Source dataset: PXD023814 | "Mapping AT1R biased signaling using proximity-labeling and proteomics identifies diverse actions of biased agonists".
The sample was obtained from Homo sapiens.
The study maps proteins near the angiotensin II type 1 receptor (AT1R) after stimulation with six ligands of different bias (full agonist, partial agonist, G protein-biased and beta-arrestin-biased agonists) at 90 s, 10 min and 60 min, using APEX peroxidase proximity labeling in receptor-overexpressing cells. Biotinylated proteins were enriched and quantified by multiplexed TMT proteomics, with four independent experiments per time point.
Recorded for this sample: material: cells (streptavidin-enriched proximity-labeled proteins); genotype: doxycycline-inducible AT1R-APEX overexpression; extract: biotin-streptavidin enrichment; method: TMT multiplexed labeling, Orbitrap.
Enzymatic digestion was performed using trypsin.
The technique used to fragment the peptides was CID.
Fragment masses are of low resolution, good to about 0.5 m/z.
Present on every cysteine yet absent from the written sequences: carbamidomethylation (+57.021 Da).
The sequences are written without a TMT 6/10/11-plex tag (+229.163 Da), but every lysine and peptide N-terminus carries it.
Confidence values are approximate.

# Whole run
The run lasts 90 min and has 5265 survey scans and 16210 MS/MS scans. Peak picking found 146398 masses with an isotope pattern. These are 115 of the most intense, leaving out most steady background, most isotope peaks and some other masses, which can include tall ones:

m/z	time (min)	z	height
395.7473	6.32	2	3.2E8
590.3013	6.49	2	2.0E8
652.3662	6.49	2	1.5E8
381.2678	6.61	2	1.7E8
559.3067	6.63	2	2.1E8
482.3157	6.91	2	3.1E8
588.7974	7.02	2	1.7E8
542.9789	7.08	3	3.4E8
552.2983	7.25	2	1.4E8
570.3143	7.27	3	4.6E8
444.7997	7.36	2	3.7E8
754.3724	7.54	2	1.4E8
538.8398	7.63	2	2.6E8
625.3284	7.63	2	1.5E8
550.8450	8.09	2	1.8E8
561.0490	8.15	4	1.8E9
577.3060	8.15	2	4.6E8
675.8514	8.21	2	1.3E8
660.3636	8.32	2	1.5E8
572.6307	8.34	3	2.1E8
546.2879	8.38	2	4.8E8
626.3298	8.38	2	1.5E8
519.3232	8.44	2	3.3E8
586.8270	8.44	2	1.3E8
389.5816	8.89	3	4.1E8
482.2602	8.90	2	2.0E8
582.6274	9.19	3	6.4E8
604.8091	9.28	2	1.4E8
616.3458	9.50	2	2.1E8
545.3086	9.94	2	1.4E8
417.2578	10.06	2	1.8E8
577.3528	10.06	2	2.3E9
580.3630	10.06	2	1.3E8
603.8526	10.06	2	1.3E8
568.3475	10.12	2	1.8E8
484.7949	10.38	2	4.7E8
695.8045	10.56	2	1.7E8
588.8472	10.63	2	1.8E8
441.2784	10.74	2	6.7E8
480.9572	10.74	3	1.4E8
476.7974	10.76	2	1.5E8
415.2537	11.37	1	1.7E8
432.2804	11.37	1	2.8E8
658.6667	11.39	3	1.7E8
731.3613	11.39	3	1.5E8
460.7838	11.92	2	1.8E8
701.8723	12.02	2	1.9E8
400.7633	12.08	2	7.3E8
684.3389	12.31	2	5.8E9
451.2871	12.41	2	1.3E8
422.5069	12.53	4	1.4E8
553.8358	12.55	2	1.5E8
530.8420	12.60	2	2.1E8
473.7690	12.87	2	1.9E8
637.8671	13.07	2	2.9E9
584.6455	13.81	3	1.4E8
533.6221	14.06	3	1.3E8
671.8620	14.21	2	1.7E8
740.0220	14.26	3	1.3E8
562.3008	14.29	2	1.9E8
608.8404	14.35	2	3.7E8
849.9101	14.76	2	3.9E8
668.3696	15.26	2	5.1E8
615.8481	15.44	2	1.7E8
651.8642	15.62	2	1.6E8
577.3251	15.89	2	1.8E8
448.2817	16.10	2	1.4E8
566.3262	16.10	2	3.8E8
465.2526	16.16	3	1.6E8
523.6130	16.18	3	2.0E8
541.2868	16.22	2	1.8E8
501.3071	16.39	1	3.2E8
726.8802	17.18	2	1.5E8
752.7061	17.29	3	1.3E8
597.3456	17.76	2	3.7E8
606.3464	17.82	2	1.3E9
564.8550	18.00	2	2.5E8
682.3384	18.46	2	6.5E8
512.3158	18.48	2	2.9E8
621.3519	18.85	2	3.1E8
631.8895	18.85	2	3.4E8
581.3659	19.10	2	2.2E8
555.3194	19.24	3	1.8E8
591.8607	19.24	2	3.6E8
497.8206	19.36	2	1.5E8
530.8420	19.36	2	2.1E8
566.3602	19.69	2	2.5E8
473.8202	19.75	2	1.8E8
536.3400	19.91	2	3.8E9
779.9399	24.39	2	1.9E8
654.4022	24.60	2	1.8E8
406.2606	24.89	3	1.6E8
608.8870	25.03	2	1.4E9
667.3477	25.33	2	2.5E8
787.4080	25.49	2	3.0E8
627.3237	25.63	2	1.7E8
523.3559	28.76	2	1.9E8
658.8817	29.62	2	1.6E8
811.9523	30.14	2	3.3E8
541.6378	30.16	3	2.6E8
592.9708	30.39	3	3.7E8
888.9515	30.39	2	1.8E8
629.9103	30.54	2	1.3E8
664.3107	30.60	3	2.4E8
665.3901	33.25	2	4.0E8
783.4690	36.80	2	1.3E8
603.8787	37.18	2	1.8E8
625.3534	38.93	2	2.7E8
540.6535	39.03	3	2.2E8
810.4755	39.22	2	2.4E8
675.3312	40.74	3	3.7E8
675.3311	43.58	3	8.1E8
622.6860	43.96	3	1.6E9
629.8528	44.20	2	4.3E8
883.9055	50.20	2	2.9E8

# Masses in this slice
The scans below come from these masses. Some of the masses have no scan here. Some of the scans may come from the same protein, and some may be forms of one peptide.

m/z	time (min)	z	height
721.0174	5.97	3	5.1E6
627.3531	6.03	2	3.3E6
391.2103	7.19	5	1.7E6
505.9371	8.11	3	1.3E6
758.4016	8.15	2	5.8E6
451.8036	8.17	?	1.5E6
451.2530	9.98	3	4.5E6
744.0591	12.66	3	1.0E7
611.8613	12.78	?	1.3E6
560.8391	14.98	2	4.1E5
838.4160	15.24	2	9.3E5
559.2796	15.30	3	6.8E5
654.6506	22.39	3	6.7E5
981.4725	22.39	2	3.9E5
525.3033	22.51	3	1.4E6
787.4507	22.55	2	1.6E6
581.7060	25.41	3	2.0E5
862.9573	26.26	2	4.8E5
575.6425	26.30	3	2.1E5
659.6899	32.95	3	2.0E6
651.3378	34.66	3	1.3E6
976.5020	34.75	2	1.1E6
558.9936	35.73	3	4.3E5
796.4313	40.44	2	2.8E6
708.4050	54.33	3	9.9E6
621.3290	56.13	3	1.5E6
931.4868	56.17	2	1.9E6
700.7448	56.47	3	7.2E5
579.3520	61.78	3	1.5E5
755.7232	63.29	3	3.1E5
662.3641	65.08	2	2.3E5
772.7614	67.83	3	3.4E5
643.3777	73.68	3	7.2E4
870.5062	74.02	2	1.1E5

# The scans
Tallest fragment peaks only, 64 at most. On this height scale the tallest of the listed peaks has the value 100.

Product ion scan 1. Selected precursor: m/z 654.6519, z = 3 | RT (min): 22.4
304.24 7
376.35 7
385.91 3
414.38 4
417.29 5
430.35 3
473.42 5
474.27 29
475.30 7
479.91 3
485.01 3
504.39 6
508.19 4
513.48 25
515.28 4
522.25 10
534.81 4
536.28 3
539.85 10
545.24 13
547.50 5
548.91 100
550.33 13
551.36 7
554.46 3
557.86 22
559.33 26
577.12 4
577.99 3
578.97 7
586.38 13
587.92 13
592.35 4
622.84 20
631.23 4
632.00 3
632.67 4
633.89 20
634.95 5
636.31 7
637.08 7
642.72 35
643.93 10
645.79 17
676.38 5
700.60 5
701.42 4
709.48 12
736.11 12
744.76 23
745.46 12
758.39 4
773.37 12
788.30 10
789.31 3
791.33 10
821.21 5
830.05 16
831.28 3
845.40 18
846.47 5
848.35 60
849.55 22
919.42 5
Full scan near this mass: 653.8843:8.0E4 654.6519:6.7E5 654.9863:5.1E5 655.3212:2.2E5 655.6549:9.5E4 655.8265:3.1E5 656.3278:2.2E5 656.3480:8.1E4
Ranking:
1. VADEGSGPTAGDMAGLER [0.99]
Peak labels: 304.24 y2, 417.29 y3, 474.27 y4, 475.30 y4 M+1, 515.28 b3, 522.25 b9++, 545.24 y5, 548.91 b10-H2O++, 550.33 y11-H2O++, 557.86 b10++, 559.33 y11++, 586.38 b11++, 587.92 y12++, 631.23 y13++, 676.38 y6, 709.48 b13++, 744.76 b14++, 788.30 b6, 789.31 b6 M+1, 791.33 y7, 830.05 b16++, 845.40 b7, 846.47 b7 M+1, 848.35 y8, 849.55 y8 M+1, 919.42 y9

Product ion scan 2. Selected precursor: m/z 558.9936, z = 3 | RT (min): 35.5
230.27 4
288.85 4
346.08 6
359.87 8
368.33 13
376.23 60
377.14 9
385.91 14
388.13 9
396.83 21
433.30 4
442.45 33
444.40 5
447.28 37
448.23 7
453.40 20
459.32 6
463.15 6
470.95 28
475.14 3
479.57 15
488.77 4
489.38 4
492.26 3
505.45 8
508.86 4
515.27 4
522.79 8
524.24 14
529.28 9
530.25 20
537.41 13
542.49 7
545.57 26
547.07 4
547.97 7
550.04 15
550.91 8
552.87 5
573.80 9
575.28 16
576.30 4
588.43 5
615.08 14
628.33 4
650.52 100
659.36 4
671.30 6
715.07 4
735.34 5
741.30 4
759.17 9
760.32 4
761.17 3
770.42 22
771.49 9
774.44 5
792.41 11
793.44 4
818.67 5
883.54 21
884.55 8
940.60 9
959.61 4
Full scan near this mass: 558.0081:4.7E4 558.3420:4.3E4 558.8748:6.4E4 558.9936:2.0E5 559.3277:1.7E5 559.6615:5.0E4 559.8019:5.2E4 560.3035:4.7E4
Ranking:
1. LAQEVLGCQAK [0.99]
Peak labels: 368.33 y4++, 376.23 y1, 377.14 y1 M+1, 385.91 b5++, 396.83 y5++, 442.45 b6++, 447.28 y2, 448.23 y2 M+1, 453.40 y6++, 470.95 b7++, 524.24 b3-H2O, 575.28 y3, 576.30 y3 M+1, 615.08 b9++, 650.52 b10++, 671.30 b4, 735.34 y4, 770.42 b5, 771.49 b5 M+1, 792.41 y5, 793.44 y5 M+1, 883.54 b6, 884.55 b6 M+1, 940.60 b7

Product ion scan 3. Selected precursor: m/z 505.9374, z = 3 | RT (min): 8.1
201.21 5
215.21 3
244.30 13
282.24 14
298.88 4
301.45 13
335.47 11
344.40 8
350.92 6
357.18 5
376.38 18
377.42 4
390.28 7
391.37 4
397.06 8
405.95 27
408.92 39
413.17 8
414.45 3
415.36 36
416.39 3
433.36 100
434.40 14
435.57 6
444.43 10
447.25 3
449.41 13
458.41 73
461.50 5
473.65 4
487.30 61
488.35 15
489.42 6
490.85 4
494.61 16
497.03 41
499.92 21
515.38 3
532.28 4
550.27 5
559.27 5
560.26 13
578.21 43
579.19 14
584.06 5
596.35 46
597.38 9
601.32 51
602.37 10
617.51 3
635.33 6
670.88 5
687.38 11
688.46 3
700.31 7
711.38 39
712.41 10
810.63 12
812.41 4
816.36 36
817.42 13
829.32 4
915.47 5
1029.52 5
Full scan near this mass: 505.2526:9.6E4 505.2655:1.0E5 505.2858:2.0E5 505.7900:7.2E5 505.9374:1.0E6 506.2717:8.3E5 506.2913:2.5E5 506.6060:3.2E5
Ranking:
1. VETQEVNPGASR [0.99]
Peak labels: 244.30 y5++ or y2-H2O, 301.45 y6++, 350.92 y7++, 390.28 y4, 408.92 b5++, 415.36 y8++, 449.41 b6-H2O++, 458.41 b6++ or b2, 487.30 y5, 488.35 y5 M+1, 499.92 precursor-H2O+++, 515.38 b7++, 559.27 b3, 601.32 y6, 602.37 y6 M+1, 687.38 b4, 688.46 b4 M+1, 700.31 y7, 816.36 b5, 817.42 b5 M+1, 829.32 y8, 915.47 b6, 1029.52 b7

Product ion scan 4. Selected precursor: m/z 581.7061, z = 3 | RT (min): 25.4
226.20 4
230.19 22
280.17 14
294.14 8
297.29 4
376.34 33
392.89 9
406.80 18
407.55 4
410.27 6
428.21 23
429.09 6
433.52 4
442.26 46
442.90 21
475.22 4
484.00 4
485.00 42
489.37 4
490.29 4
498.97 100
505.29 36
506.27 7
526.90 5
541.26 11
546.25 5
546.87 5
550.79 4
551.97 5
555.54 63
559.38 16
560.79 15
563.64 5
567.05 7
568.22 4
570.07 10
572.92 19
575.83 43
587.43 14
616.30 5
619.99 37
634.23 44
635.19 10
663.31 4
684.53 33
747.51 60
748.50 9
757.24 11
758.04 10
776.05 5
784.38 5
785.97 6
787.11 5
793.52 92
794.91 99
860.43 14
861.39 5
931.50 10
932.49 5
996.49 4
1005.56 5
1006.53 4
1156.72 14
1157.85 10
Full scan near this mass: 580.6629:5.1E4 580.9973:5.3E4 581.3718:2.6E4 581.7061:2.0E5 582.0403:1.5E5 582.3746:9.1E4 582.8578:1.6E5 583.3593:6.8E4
Ranking:
1. KPQAILEEK [0.99]
Peak labels: 376.34 y1, 406.80 b3++, 442.26 b4++, 498.97 b5++, 505.29 y2, 506.27 y2 M+1, 555.54 b6++, 559.38 a1, 570.07 y8-H2O++, 575.83 precursor-H2O+++, 587.43 b1, 616.30 y3-H2O, 619.99 b7++, 634.23 y3, 635.19 y3 M+1, 684.53 b2 or b8++, 747.51 y4, 748.50 y4 M+1, 860.43 y5, 861.39 y5 M+1, 931.50 y6, 932.49 y6 M+1, 1156.72 y8, 1157.85 y8 M+1

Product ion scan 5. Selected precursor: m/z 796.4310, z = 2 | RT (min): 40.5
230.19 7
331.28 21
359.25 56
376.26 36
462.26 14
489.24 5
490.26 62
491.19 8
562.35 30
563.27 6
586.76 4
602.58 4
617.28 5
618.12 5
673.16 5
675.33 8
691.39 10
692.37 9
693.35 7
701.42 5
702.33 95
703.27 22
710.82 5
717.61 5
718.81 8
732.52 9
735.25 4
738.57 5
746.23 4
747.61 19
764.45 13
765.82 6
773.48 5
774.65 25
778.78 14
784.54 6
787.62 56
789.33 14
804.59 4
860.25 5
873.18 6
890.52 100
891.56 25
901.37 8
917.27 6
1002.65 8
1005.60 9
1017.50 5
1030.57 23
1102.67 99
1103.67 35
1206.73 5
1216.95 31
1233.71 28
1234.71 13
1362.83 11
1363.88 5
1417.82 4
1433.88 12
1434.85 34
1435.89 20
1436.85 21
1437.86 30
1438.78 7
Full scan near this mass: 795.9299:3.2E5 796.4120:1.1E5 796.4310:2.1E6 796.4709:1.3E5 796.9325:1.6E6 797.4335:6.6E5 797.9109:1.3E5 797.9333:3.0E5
Ranking:
1. EMPDTGGLWK [0.99]
Peak labels: 331.28 a1, 359.25 b1, 376.26 y1, 462.26 a2, 490.26 b2, 491.19 b2 M+1, 562.35 y2, 563.27 y2 M+1, 617.28 y9++, 675.33 y3, 702.33 b4, 703.27 b4 M+1, 732.52 y4, 787.62 precursor-H2O++, 789.33 y5, 890.52 y6, 891.56 y6 M+1, 1005.60 y7, 1030.57 b8, 1102.67 y8, 1103.67 y8 M+1, 1233.71 y9, 1234.71 y9 M+1

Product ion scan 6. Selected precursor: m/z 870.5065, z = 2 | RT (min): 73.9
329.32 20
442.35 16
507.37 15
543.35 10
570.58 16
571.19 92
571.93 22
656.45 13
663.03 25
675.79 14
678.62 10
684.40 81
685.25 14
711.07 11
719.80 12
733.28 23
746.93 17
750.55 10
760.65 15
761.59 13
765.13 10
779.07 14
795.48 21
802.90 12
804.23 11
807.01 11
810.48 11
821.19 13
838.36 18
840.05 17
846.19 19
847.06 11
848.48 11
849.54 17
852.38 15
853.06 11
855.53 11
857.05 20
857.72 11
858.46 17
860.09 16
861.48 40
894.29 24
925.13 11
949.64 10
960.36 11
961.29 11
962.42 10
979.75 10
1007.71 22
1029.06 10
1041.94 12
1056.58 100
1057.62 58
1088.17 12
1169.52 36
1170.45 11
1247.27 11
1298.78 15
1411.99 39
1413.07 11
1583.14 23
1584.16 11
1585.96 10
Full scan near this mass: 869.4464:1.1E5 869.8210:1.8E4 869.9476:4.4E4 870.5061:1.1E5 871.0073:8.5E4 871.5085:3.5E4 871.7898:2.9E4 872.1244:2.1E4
Ranking:
1. VLEIPLLPENSMR [0.90]
Peak labels: 329.32 b1, 442.35 b2, 507.37 y4, 543.35 a3, 571.19 b3, 656.45 a4, 684.40 b4, 685.25 b4 M+1, 733.28 y6, 846.19 y7, 847.06 y7 M+1, 861.48 precursor-H2O++, 1007.71 b7, 1056.58 y9, 1057.62 y9 M+1, 1169.52 y10, 1170.45 y10 M+1, 1298.78 y11, 1411.99 y12, 1413.07 y12 M+1

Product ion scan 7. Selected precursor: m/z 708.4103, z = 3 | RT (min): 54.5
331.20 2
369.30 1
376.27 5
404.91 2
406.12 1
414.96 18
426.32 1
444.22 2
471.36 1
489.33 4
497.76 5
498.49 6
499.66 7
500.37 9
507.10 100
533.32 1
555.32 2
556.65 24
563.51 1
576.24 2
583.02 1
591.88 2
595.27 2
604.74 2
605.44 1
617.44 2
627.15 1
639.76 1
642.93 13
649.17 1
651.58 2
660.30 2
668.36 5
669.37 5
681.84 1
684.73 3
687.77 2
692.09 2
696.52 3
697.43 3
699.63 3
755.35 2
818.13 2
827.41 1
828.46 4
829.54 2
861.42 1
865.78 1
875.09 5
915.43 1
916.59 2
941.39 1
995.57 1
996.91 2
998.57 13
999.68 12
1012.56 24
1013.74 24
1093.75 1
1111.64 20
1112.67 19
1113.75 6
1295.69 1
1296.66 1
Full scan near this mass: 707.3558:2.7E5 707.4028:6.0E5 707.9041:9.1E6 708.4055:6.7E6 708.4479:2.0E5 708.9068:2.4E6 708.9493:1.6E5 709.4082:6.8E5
Ranking:
1. PVEISADGLPSPNQLK [0.99]
Peak labels: 376.27 y1, 414.96 y5++, 489.33 y2, 499.66 b8++, 507.10 y7++, 556.65 b9++, 591.88 y9++, 617.44 y3, 668.36 b4, 684.73 y11++, 828.46 y5, 829.54 y5 M+1, 998.57 b8, 1012.56 y7, 1111.64 b9, 1295.69 b11

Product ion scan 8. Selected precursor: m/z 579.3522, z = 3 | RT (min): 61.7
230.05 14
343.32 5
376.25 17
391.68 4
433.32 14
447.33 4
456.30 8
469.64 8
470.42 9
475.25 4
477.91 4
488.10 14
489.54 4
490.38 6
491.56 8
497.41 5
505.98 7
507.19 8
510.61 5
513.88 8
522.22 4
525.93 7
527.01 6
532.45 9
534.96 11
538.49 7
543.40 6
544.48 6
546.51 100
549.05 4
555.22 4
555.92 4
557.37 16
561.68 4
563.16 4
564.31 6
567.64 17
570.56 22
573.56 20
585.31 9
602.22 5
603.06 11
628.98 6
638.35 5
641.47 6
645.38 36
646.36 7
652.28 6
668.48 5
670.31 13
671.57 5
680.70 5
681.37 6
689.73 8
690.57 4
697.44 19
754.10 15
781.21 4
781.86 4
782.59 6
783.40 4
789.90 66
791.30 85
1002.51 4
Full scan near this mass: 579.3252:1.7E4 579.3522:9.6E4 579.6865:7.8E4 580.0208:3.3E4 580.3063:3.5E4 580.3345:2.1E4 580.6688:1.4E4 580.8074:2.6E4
Ranking:
1. LIEVNGVDLVGK and a sodium ion in place of a proton (+21.982 Da), position not fixed by the fragments [0.90]
Peak labels: 343.32 b1, 376.25 y1, 433.32 y2, 456.30 b2, 469.64 y7++, 477.91 b7++, 532.45 y3, 546.51 b8++, 557.37 a3, 573.56 precursor-H2O+++, 585.31 b3, 603.06 b9++, 645.38 y4, 646.36 y4 M+1, 697.44 y11++, 782.59 y5, 783.40 y5 M+1

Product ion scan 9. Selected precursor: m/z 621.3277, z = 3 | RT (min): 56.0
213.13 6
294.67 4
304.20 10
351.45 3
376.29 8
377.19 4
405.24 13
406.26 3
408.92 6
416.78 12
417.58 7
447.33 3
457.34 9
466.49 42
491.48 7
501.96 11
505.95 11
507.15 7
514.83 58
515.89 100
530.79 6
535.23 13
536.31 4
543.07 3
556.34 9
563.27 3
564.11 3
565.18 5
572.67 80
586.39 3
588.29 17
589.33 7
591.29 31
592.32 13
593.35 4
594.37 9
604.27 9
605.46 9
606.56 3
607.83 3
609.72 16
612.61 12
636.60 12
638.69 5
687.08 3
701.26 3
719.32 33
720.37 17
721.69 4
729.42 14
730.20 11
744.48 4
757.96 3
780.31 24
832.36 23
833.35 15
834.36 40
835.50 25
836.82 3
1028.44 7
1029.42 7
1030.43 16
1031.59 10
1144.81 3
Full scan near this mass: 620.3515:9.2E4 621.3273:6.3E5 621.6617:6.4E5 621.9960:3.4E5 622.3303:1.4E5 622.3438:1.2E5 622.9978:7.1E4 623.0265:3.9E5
Ranking:
1. FSASPDPVLQWTER [0.99]
Peak labels: 304.20 y2, 377.19 b1, 405.24 y3, 406.26 y3 M+1, 416.78 y6++, 457.34 b7-H2O++ or y7-H2O++, 466.49 y7++ or b7++, 505.95 y8-H2O++, 514.83 y8++, 515.89 b8++, 535.23 b3, 536.31 b3 M+1, 572.67 y9++ or b9++, 591.29 y4, 592.32 y4 M+1, 604.27 b4-H2O, 636.60 b10++, 719.32 y5 or b5, 729.42 b11++, 780.31 b12++, 832.36 y6, 833.35 y6 M+1, 834.36 b6, 835.50 b6 M+1, 1028.44 y8, 1030.43 b8, 1031.59 b8 M+1

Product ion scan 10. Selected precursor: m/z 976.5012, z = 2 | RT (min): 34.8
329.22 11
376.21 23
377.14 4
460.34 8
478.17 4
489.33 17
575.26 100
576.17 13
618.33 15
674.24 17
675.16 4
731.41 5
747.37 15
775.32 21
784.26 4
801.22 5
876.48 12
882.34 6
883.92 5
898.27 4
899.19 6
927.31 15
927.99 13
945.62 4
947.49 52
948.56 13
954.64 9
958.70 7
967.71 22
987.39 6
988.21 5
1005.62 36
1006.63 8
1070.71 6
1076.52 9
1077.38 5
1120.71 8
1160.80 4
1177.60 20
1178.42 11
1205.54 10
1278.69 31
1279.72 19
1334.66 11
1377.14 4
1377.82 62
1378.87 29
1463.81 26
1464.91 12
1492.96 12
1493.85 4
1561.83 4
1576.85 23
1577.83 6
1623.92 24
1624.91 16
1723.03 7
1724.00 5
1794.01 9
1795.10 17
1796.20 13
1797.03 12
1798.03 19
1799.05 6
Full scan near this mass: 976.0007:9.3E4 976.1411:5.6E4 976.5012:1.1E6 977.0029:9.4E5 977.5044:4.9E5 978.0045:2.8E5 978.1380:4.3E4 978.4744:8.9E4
Ranking:
1. VMDVTGDEEEEIK [0.99]
Peak labels: 329.22 b1, 376.21 y1, 377.14 y1 M+1, 460.34 b2, 489.33 y2, 575.26 b3, 576.17 b3 M+1, 618.33 y3, 674.24 b4, 675.16 b4 M+1, 747.37 y4 or a5, 775.32 b5, 876.48 y5, 947.49 b7, 948.56 b7 M+1, 967.71 precursor-H2O++, 987.39 y6-H2O, 988.21 y6-H2O M+1, 1005.62 y6, 1006.63 y6 M+1, 1076.52 b8, 1077.38 b8 M+1, 1120.71 y7, 1177.60 y8, 1178.42 y8 M+1, 1205.54 b9, 1278.69 y9, 1279.72 y9 M+1, 1334.66 b10, 1377.82 y10, 1378.87 y10 M+1, 1463.81 b11, 1464.91 b11 M+1, 1492.96 y11, 1493.85 y11 M+1, 1576.85 b12, 1577.83 b12 M+1, 1623.92 y12, 1624.91 y12 M+1

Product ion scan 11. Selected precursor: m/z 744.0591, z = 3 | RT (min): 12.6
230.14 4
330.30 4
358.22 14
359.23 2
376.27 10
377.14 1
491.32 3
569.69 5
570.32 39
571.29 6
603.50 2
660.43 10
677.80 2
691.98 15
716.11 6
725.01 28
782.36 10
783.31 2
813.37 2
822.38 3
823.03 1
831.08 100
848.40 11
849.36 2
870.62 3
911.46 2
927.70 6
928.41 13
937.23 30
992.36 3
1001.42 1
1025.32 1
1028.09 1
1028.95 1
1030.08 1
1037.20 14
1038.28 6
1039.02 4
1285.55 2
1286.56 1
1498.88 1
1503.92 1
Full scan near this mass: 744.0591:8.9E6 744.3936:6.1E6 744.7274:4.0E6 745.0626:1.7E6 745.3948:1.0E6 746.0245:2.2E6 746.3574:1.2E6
Ranking:
1. QPDPDENKPMEDK [0.99]
Peak labels: 330.30 a1, 358.22 b1, 359.23 b1 M+1, 376.27 y1, 377.14 y1 M+1, 491.32 y2, 570.32 b3, 571.29 b3 M+1, 603.50 y6++, 660.43 y7++, 691.98 b8++, 716.11 y8-H2O++, 725.01 y8++, 782.36 b5 or y9++, 831.08 y10++, 848.40 y5, 849.36 y5 M+1, 870.62 b11++, 911.46 b6, 928.41 b12++ or y12-NH3++, 937.23 y12++

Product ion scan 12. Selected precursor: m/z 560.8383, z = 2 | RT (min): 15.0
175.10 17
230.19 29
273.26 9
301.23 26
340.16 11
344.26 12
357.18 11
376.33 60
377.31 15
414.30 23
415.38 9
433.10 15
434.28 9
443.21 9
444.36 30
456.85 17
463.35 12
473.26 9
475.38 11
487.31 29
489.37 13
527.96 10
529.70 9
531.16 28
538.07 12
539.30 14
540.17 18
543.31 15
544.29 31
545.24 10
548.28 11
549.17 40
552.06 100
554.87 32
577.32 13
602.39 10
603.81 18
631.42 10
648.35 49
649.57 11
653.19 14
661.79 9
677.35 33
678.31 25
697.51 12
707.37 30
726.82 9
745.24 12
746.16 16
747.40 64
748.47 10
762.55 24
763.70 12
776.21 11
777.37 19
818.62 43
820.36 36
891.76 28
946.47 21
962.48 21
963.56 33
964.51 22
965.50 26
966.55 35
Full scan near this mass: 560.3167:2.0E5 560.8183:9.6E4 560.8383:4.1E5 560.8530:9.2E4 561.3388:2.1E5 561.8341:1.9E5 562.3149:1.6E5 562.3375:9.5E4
Ranking:
1. ALYAVAQR [0.99]
Peak labels: 175.10 y1, 273.26 a1, 301.23 b1, 357.18 y3-NH3, 414.30 b2, 415.38 b2 M+1, 473.26 y4, 544.29 y5, 545.24 y5 M+1, 552.06 precursor-H2O++, 577.32 b3, 648.35 b4, 707.37 y6, 747.40 b5, 748.47 b5 M+1, 820.36 y7, 946.47 b7

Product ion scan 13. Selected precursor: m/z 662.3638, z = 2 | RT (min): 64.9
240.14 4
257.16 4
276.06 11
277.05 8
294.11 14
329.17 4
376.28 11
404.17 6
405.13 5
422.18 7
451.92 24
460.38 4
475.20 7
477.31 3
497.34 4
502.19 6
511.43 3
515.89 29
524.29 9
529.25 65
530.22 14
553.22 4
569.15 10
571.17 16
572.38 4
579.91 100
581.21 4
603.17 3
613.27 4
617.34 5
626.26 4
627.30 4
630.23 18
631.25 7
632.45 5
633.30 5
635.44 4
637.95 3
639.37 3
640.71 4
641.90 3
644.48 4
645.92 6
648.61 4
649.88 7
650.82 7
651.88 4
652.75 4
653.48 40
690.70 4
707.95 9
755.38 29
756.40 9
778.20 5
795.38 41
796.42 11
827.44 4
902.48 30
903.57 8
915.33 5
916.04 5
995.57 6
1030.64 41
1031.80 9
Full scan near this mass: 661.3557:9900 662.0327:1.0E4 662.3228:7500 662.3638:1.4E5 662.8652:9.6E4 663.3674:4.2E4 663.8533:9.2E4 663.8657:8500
Ranking:
1. VSLPEFQQF [0.99]
Peak labels: 276.06 y2-H2O, 294.11 y2, 329.17 b1, 404.17 y3-H2O, 422.18 y3, 511.43 b3-H2O, 529.25 b3, 530.22 b3 M+1, 569.15 y4, 653.48 precursor-H2O++, 755.38 b5, 756.40 b5 M+1, 795.38 y6, 796.42 y6 M+1, 902.48 b6, 903.57 b6 M+1, 995.57 y8, 1030.64 b7, 1031.80 b7 M+1

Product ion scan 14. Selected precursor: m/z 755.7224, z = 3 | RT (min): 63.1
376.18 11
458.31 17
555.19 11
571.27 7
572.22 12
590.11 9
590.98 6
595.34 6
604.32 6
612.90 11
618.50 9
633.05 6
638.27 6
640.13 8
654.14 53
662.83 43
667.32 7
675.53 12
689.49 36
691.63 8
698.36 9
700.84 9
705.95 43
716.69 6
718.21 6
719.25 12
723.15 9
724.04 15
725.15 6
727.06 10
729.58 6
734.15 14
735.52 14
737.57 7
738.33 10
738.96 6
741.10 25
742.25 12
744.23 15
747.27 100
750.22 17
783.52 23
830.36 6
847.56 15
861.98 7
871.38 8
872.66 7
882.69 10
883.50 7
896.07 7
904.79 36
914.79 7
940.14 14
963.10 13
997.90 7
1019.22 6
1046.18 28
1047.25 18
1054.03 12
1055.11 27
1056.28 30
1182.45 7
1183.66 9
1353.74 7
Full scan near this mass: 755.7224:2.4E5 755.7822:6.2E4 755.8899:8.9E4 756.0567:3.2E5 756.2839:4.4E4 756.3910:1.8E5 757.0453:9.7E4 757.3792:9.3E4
Ranking: none found

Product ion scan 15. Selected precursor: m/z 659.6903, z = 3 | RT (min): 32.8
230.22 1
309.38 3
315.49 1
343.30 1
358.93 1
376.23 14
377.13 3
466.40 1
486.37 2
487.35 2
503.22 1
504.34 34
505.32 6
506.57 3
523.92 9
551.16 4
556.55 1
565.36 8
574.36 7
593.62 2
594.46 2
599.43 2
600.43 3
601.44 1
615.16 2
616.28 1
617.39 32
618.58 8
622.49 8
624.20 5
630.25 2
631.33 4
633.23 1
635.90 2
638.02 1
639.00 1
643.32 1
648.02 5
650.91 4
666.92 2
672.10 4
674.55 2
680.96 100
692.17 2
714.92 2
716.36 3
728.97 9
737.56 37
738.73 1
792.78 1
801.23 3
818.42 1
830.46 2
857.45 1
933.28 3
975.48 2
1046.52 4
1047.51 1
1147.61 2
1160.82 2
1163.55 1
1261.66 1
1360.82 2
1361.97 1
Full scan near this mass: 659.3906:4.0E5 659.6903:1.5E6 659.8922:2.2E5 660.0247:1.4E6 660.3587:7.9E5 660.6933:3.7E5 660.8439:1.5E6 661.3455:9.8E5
Ranking:
1. ETENDDLTNVIQK [0.99]
Peak labels: 309.38 y3++, 376.23 y1, 377.13 y1 M+1, 486.37 y2-H2O, 504.34 y2, 505.32 y2 M+1, 523.92 b7++, 565.36 b8-H2O++, 574.36 b8++, 600.43 y3-NH3, 601.44 y3-NH3 M+1, 617.39 y3, 618.58 y3 M+1, 622.49 b9-H2O++, 631.33 b9++, 680.96 b10++, 716.36 y4, 737.56 b11++, 933.28 b6, 1046.52 b7, 1047.51 b7 M+1

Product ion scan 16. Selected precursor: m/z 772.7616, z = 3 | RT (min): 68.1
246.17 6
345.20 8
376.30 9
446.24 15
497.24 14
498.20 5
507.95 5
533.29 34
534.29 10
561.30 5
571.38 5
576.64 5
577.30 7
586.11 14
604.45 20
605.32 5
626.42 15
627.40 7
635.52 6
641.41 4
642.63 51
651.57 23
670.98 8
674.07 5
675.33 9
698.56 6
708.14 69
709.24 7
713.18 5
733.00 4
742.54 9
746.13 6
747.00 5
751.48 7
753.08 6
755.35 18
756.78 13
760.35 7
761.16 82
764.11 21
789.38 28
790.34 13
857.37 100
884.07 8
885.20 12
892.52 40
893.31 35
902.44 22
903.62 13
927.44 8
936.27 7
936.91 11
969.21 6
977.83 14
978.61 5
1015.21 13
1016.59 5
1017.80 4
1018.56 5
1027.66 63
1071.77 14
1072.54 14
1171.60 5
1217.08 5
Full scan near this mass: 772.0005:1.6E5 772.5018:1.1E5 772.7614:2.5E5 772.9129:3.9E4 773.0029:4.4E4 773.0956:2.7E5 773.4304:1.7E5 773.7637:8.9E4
Ranking:
1. SPLVSGDESSLLLNAASTVAR [0.99]
Peak labels: 246.17 y2, 345.20 y3, 446.24 y4, 533.29 y5, 534.29 y5 M+1, 604.45 y6, 605.32 y6 M+1, 626.42 b4, 627.40 b4 M+1, 651.57 b11++, 675.33 y7, 708.14 b12++, 755.35 b13-H2O++, 789.38 y8, 790.34 y8 M+1, 857.37 b15++, 892.52 b16++, 902.44 y9, 903.62 y9 M+1, 1071.77 b20++

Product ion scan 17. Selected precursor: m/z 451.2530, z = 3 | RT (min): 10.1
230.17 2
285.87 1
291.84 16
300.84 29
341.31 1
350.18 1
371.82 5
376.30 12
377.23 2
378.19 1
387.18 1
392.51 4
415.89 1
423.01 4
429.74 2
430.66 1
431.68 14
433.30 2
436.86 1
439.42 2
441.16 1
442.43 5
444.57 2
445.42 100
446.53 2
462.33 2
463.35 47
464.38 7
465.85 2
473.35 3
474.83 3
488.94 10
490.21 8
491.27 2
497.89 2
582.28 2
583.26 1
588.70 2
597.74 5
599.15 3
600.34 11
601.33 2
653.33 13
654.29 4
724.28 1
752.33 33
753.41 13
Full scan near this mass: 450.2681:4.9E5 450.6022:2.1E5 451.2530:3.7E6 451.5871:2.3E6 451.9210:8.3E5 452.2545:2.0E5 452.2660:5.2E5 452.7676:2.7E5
Ranking:
1. MEYVHSK [0.99]
Peak labels: 300.84 y3++, 376.30 y1, 377.23 y1 M+1, 431.68 y5++, 463.35 y2, 464.38 y2 M+1, 488.94 b6++, 490.21 b2, 491.27 b2 M+1, 600.34 y3, 601.33 y3 M+1, 653.33 b3, 654.29 b3 M+1, 752.33 b4, 753.41 b4 M+1

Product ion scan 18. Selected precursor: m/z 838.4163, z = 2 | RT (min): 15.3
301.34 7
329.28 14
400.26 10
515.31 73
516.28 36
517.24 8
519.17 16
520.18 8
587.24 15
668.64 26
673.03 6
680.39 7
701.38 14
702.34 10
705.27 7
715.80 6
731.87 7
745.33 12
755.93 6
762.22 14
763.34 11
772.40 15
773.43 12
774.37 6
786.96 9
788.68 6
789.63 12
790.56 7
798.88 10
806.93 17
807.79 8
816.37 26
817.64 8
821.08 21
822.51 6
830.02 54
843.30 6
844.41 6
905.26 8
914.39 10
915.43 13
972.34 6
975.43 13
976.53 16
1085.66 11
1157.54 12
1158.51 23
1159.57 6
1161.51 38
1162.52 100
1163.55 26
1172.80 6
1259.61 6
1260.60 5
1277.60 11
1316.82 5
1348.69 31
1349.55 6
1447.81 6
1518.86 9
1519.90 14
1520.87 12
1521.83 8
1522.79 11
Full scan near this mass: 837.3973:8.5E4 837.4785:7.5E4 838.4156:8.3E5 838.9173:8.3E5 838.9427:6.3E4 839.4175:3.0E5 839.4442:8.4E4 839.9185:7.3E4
Ranking:
1. VADGEAAAGGEWASR [0.99]
Peak labels: 301.34 a1, 329.28 b1, 400.26 b2, 515.31 b3, 519.17 y4, 701.38 b5, 705.27 y6, 745.33 y7-NH3, 762.22 y7, 772.40 b6, 816.37 y8-NH3, 843.30 b7, 914.39 b8, 975.43 y10, 1157.54 b11, 1161.51 y12, 1259.61 y13-NH3, 1260.60 y13-NH3 M+1

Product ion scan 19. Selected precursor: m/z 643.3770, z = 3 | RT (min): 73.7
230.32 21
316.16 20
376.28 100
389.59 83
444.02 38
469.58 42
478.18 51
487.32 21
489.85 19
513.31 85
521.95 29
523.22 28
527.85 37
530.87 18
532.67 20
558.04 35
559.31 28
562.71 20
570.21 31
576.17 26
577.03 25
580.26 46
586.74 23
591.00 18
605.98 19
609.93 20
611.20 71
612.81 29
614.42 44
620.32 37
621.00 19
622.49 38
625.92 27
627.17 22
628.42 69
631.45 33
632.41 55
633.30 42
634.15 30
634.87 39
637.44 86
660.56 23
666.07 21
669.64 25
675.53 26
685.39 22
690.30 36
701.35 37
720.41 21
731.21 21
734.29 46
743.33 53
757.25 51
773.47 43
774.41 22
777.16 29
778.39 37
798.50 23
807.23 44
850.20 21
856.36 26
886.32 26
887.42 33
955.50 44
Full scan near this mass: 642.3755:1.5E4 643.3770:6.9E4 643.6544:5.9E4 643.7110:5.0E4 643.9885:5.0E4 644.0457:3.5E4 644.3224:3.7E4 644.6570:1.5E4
Ranking:
1. TIDTLLSVVEDHK [0.99]
Peak labels: 376.28 y1, 444.02 b6++, 487.32 b7++, 513.31 y2, 521.95 y7++, 559.31 b3, 628.42 y3, 634.87 y9++, 637.44 precursor-H2O+++, 685.39 y10++, 743.33 y11++, 757.25 y4, 773.47 b5, 774.41 b5 M+1, 777.16 b12++, 856.36 y5, 955.50 y6

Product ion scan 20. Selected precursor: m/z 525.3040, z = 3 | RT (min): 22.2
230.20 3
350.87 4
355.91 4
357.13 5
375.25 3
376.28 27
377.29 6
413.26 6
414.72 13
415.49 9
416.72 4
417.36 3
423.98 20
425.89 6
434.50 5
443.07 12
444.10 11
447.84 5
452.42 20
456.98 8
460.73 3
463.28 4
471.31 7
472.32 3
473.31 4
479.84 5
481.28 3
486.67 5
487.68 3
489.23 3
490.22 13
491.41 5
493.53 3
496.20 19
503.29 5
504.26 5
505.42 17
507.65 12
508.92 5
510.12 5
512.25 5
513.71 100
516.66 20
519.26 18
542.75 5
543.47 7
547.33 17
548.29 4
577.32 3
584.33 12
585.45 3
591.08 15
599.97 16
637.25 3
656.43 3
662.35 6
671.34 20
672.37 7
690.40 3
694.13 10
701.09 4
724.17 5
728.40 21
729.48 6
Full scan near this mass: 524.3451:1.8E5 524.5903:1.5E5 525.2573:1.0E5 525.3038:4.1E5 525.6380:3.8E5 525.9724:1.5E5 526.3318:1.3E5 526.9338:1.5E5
Ranking:
1. LQLSGPSDGNK [0.99]
Peak labels: 376.28 y1, 377.29 y1 M+1, 414.72 y6-H2O++, 423.98 y6++, 452.42 y7++, 456.98 b7++, 471.31 b2, 490.22 y2, 491.41 y2 M+1, 496.20 y8++, 505.42 b8-H2O++, 519.26 precursor-H2O+++, 547.33 y3, 548.29 y3 M+1, 584.33 b3, 585.45 b3 M+1, 599.97 b10++, 662.35 y4, 671.34 b4, 672.37 b4 M+1, 728.40 b5, 729.48 b5 M+1

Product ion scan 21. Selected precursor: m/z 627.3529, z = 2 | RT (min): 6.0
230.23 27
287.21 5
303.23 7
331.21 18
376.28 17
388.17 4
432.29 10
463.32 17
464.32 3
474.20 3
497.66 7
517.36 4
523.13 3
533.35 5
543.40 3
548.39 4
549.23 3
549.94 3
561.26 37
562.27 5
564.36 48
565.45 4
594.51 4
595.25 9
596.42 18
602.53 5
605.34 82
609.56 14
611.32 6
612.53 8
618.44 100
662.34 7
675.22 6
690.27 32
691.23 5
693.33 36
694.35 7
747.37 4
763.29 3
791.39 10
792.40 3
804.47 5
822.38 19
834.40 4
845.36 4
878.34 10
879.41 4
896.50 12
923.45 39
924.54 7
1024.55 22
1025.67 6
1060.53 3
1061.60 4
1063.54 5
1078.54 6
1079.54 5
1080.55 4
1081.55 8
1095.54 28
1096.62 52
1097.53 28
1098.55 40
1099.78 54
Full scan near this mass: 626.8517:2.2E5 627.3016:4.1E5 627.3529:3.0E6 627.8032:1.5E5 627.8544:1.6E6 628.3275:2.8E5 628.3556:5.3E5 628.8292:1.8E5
Ranking:
1. TTEETSK [0.99]
Peak labels: 303.23 a1, 331.21 b1, 376.28 y1, 432.29 b2, 463.32 y2, 464.32 y2 M+1, 533.35 a3, 543.40 b3-H2O, 561.26 b3, 562.27 b3 M+1, 564.36 y3, 565.45 y3 M+1, 618.44 precursor-H2O++, 662.34 a4, 690.27 b4, 691.23 b4 M+1, 693.33 y4, 694.35 y4 M+1, 791.39 b5, 792.40 b5 M+1, 804.47 y5-H2O, 822.38 y5, 878.34 b6, 879.41 b6 M+1, 923.45 y6, 924.54 y6 M+1

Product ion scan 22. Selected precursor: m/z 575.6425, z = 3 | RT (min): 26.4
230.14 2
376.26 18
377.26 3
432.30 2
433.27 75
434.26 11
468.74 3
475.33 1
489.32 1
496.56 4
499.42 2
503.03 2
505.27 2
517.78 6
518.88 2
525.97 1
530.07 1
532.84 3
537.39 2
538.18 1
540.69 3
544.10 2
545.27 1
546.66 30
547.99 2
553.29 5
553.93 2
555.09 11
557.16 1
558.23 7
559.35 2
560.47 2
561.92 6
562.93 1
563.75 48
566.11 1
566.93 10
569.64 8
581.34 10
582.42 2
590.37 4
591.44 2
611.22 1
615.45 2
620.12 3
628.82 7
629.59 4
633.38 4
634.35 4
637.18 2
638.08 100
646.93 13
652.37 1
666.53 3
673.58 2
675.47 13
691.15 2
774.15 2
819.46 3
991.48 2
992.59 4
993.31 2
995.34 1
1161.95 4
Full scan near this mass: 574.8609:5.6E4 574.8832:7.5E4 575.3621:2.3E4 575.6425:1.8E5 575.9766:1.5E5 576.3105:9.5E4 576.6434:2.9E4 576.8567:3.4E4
Ranking:
1. CIMGQDGTSLGK [0.99]
Peak labels: 376.26 y1, 377.26 y1 M+1, 433.27 y2, 434.26 y2 M+1, 517.78 y8++, 537.39 y9-H2O++, 546.66 b8++ or y9++, 569.64 precursor-H2O+++, 581.34 b9-H2O++, 590.37 b9++, 633.38 y4, 634.35 b3, 638.08 b10-H2O++, 646.93 b10++, 675.47 b11++, 819.46 b5, 991.48 b7

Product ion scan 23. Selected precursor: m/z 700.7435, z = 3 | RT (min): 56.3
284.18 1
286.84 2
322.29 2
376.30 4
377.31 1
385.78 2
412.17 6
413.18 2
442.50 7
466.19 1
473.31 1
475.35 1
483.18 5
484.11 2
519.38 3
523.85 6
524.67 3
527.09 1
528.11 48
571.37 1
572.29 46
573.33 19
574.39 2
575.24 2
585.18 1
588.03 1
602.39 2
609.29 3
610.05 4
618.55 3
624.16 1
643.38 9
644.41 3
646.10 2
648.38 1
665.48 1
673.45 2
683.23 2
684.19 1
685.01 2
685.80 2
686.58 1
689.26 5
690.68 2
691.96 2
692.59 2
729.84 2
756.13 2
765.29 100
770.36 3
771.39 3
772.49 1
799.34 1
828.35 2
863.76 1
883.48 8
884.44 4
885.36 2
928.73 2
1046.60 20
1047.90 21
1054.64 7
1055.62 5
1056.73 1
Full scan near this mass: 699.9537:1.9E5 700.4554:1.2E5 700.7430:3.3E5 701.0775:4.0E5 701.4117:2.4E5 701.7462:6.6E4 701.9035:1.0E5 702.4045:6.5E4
Ranking:
1. ELINALYPEGQAPVK [0.99]
Peak labels: 286.84 y3++, 376.30 y1, 377.31 y1 M+1, 523.85 b7++, 528.11 y8++, 572.29 y3 or b8++, 609.29 y9++, 643.38 y4, 644.41 y4 M+1, 765.29 b12++, 770.36 b5, 771.39 y5, 772.49 y5 M+1, 883.48 b6, 884.44 b6 M+1, 1046.60 b7, 1054.64 y8, 1055.62 y8 M+1

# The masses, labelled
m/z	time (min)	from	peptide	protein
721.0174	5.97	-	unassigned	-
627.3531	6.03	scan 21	TTEETSK	CAST
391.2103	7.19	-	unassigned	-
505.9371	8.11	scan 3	VETQEVNPGASR	KIAA1671
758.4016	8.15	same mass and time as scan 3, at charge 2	VETQEVNPGASR	KIAA1671
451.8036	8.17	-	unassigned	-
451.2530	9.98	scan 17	MEYVHSK	CSNK1G3 (or a close relative)
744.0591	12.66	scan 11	QPDPDENKPMEDK	CAST
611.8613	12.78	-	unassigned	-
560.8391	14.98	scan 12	ALYAVAQR	FBXO17
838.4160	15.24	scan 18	VADGEAAAGGEWASR	KIAA1671
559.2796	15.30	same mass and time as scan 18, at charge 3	VADGEAAAGGEWASR	KIAA1671
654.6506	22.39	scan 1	VADEGSGPTAGDMAGLER	KIAA1671
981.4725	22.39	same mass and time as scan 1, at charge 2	VADEGSGPTAGDMAGLER	KIAA1671
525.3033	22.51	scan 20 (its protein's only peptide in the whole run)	LQLSGPSDGNK	FAM171A2 (rests on one peptide)
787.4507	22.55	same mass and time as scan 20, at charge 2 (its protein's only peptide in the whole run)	LQLSGPSDGNK	FAM171A2 (rests on one peptide)
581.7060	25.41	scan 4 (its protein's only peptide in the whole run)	KPQAILEEK	AFAP1 (rests on one peptide)
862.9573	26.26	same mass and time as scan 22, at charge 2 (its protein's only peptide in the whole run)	CIMGQDGTSLGK	SPTLC2 (rests on one peptide)
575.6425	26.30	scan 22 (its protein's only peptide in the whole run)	CIMGQDGTSLGK	SPTLC2 (rests on one peptide)
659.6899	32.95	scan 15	ETENDDLTNVIQK	IPO7
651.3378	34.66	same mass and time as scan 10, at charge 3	VMDVTGDEEEEIK	TNIK
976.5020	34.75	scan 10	VMDVTGDEEEEIK	TNIK
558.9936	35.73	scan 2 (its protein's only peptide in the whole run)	LAQEVLGCQAK	ACTMAP (rests on one peptide)
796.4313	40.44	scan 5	EMPDTGGLWK	KIAA1671
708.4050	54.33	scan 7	PVEISADGLPSPNQLK	PLCG1
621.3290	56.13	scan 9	FSASPDPVLQWTER	FBXO17
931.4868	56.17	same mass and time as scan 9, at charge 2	FSASPDPVLQWTER	FBXO17
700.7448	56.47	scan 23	ELINALYPEGQAPVK	TAGLN2
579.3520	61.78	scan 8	LIEVNGVDLVGK with a sodium ion in place of a proton (+21.982 Da) (unlocalised)	PARD3
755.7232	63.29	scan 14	unassigned	-
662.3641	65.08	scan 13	VSLPEFQQF	PLCG1
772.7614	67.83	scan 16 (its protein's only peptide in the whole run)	SPLVSGDESSLLLNAASTVAR	RHOBTB3 (rests on one peptide)
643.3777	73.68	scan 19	TIDTLLSVVEDHK	IPO7
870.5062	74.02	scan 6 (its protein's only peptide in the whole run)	VLEIPLLPENSMR	NFATC1 (rests on one peptide)

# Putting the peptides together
- Scans 1, 3, 5 and 18: 4 peptides of Uncharacterized protein KIAA1671 (KIAA1671, Q9BY89). These scans cover residues 301-318, 420-434, 997-1008 and 1252-1261 of its 1806 residues.
- Scans 7 and 13: 2 peptides of 1-phosphatidylinositol 4,5-bisphosphate phosphodiesterase gamma-1 (PLCG1, P19174). These scans cover residues 249-257 and 441-456 of its 1290 residues.
- Scans 9 and 12: 2 peptides of F-box only protein 17 (FBXO17, Q96EF6). These scans cover residues 73-80 and 214-227 of its 278 residues.
- Scans 11 and 21: 2 peptides of Calpastatin (CAST, P20810). These scans cover residues 582-594 and 698-704 of its 708 residues.
- Scans 15 and 19: 2 peptides of Importin-7 (IPO7, O95373). These scans cover residues 552-564 and 614-626 of its 1038 residues.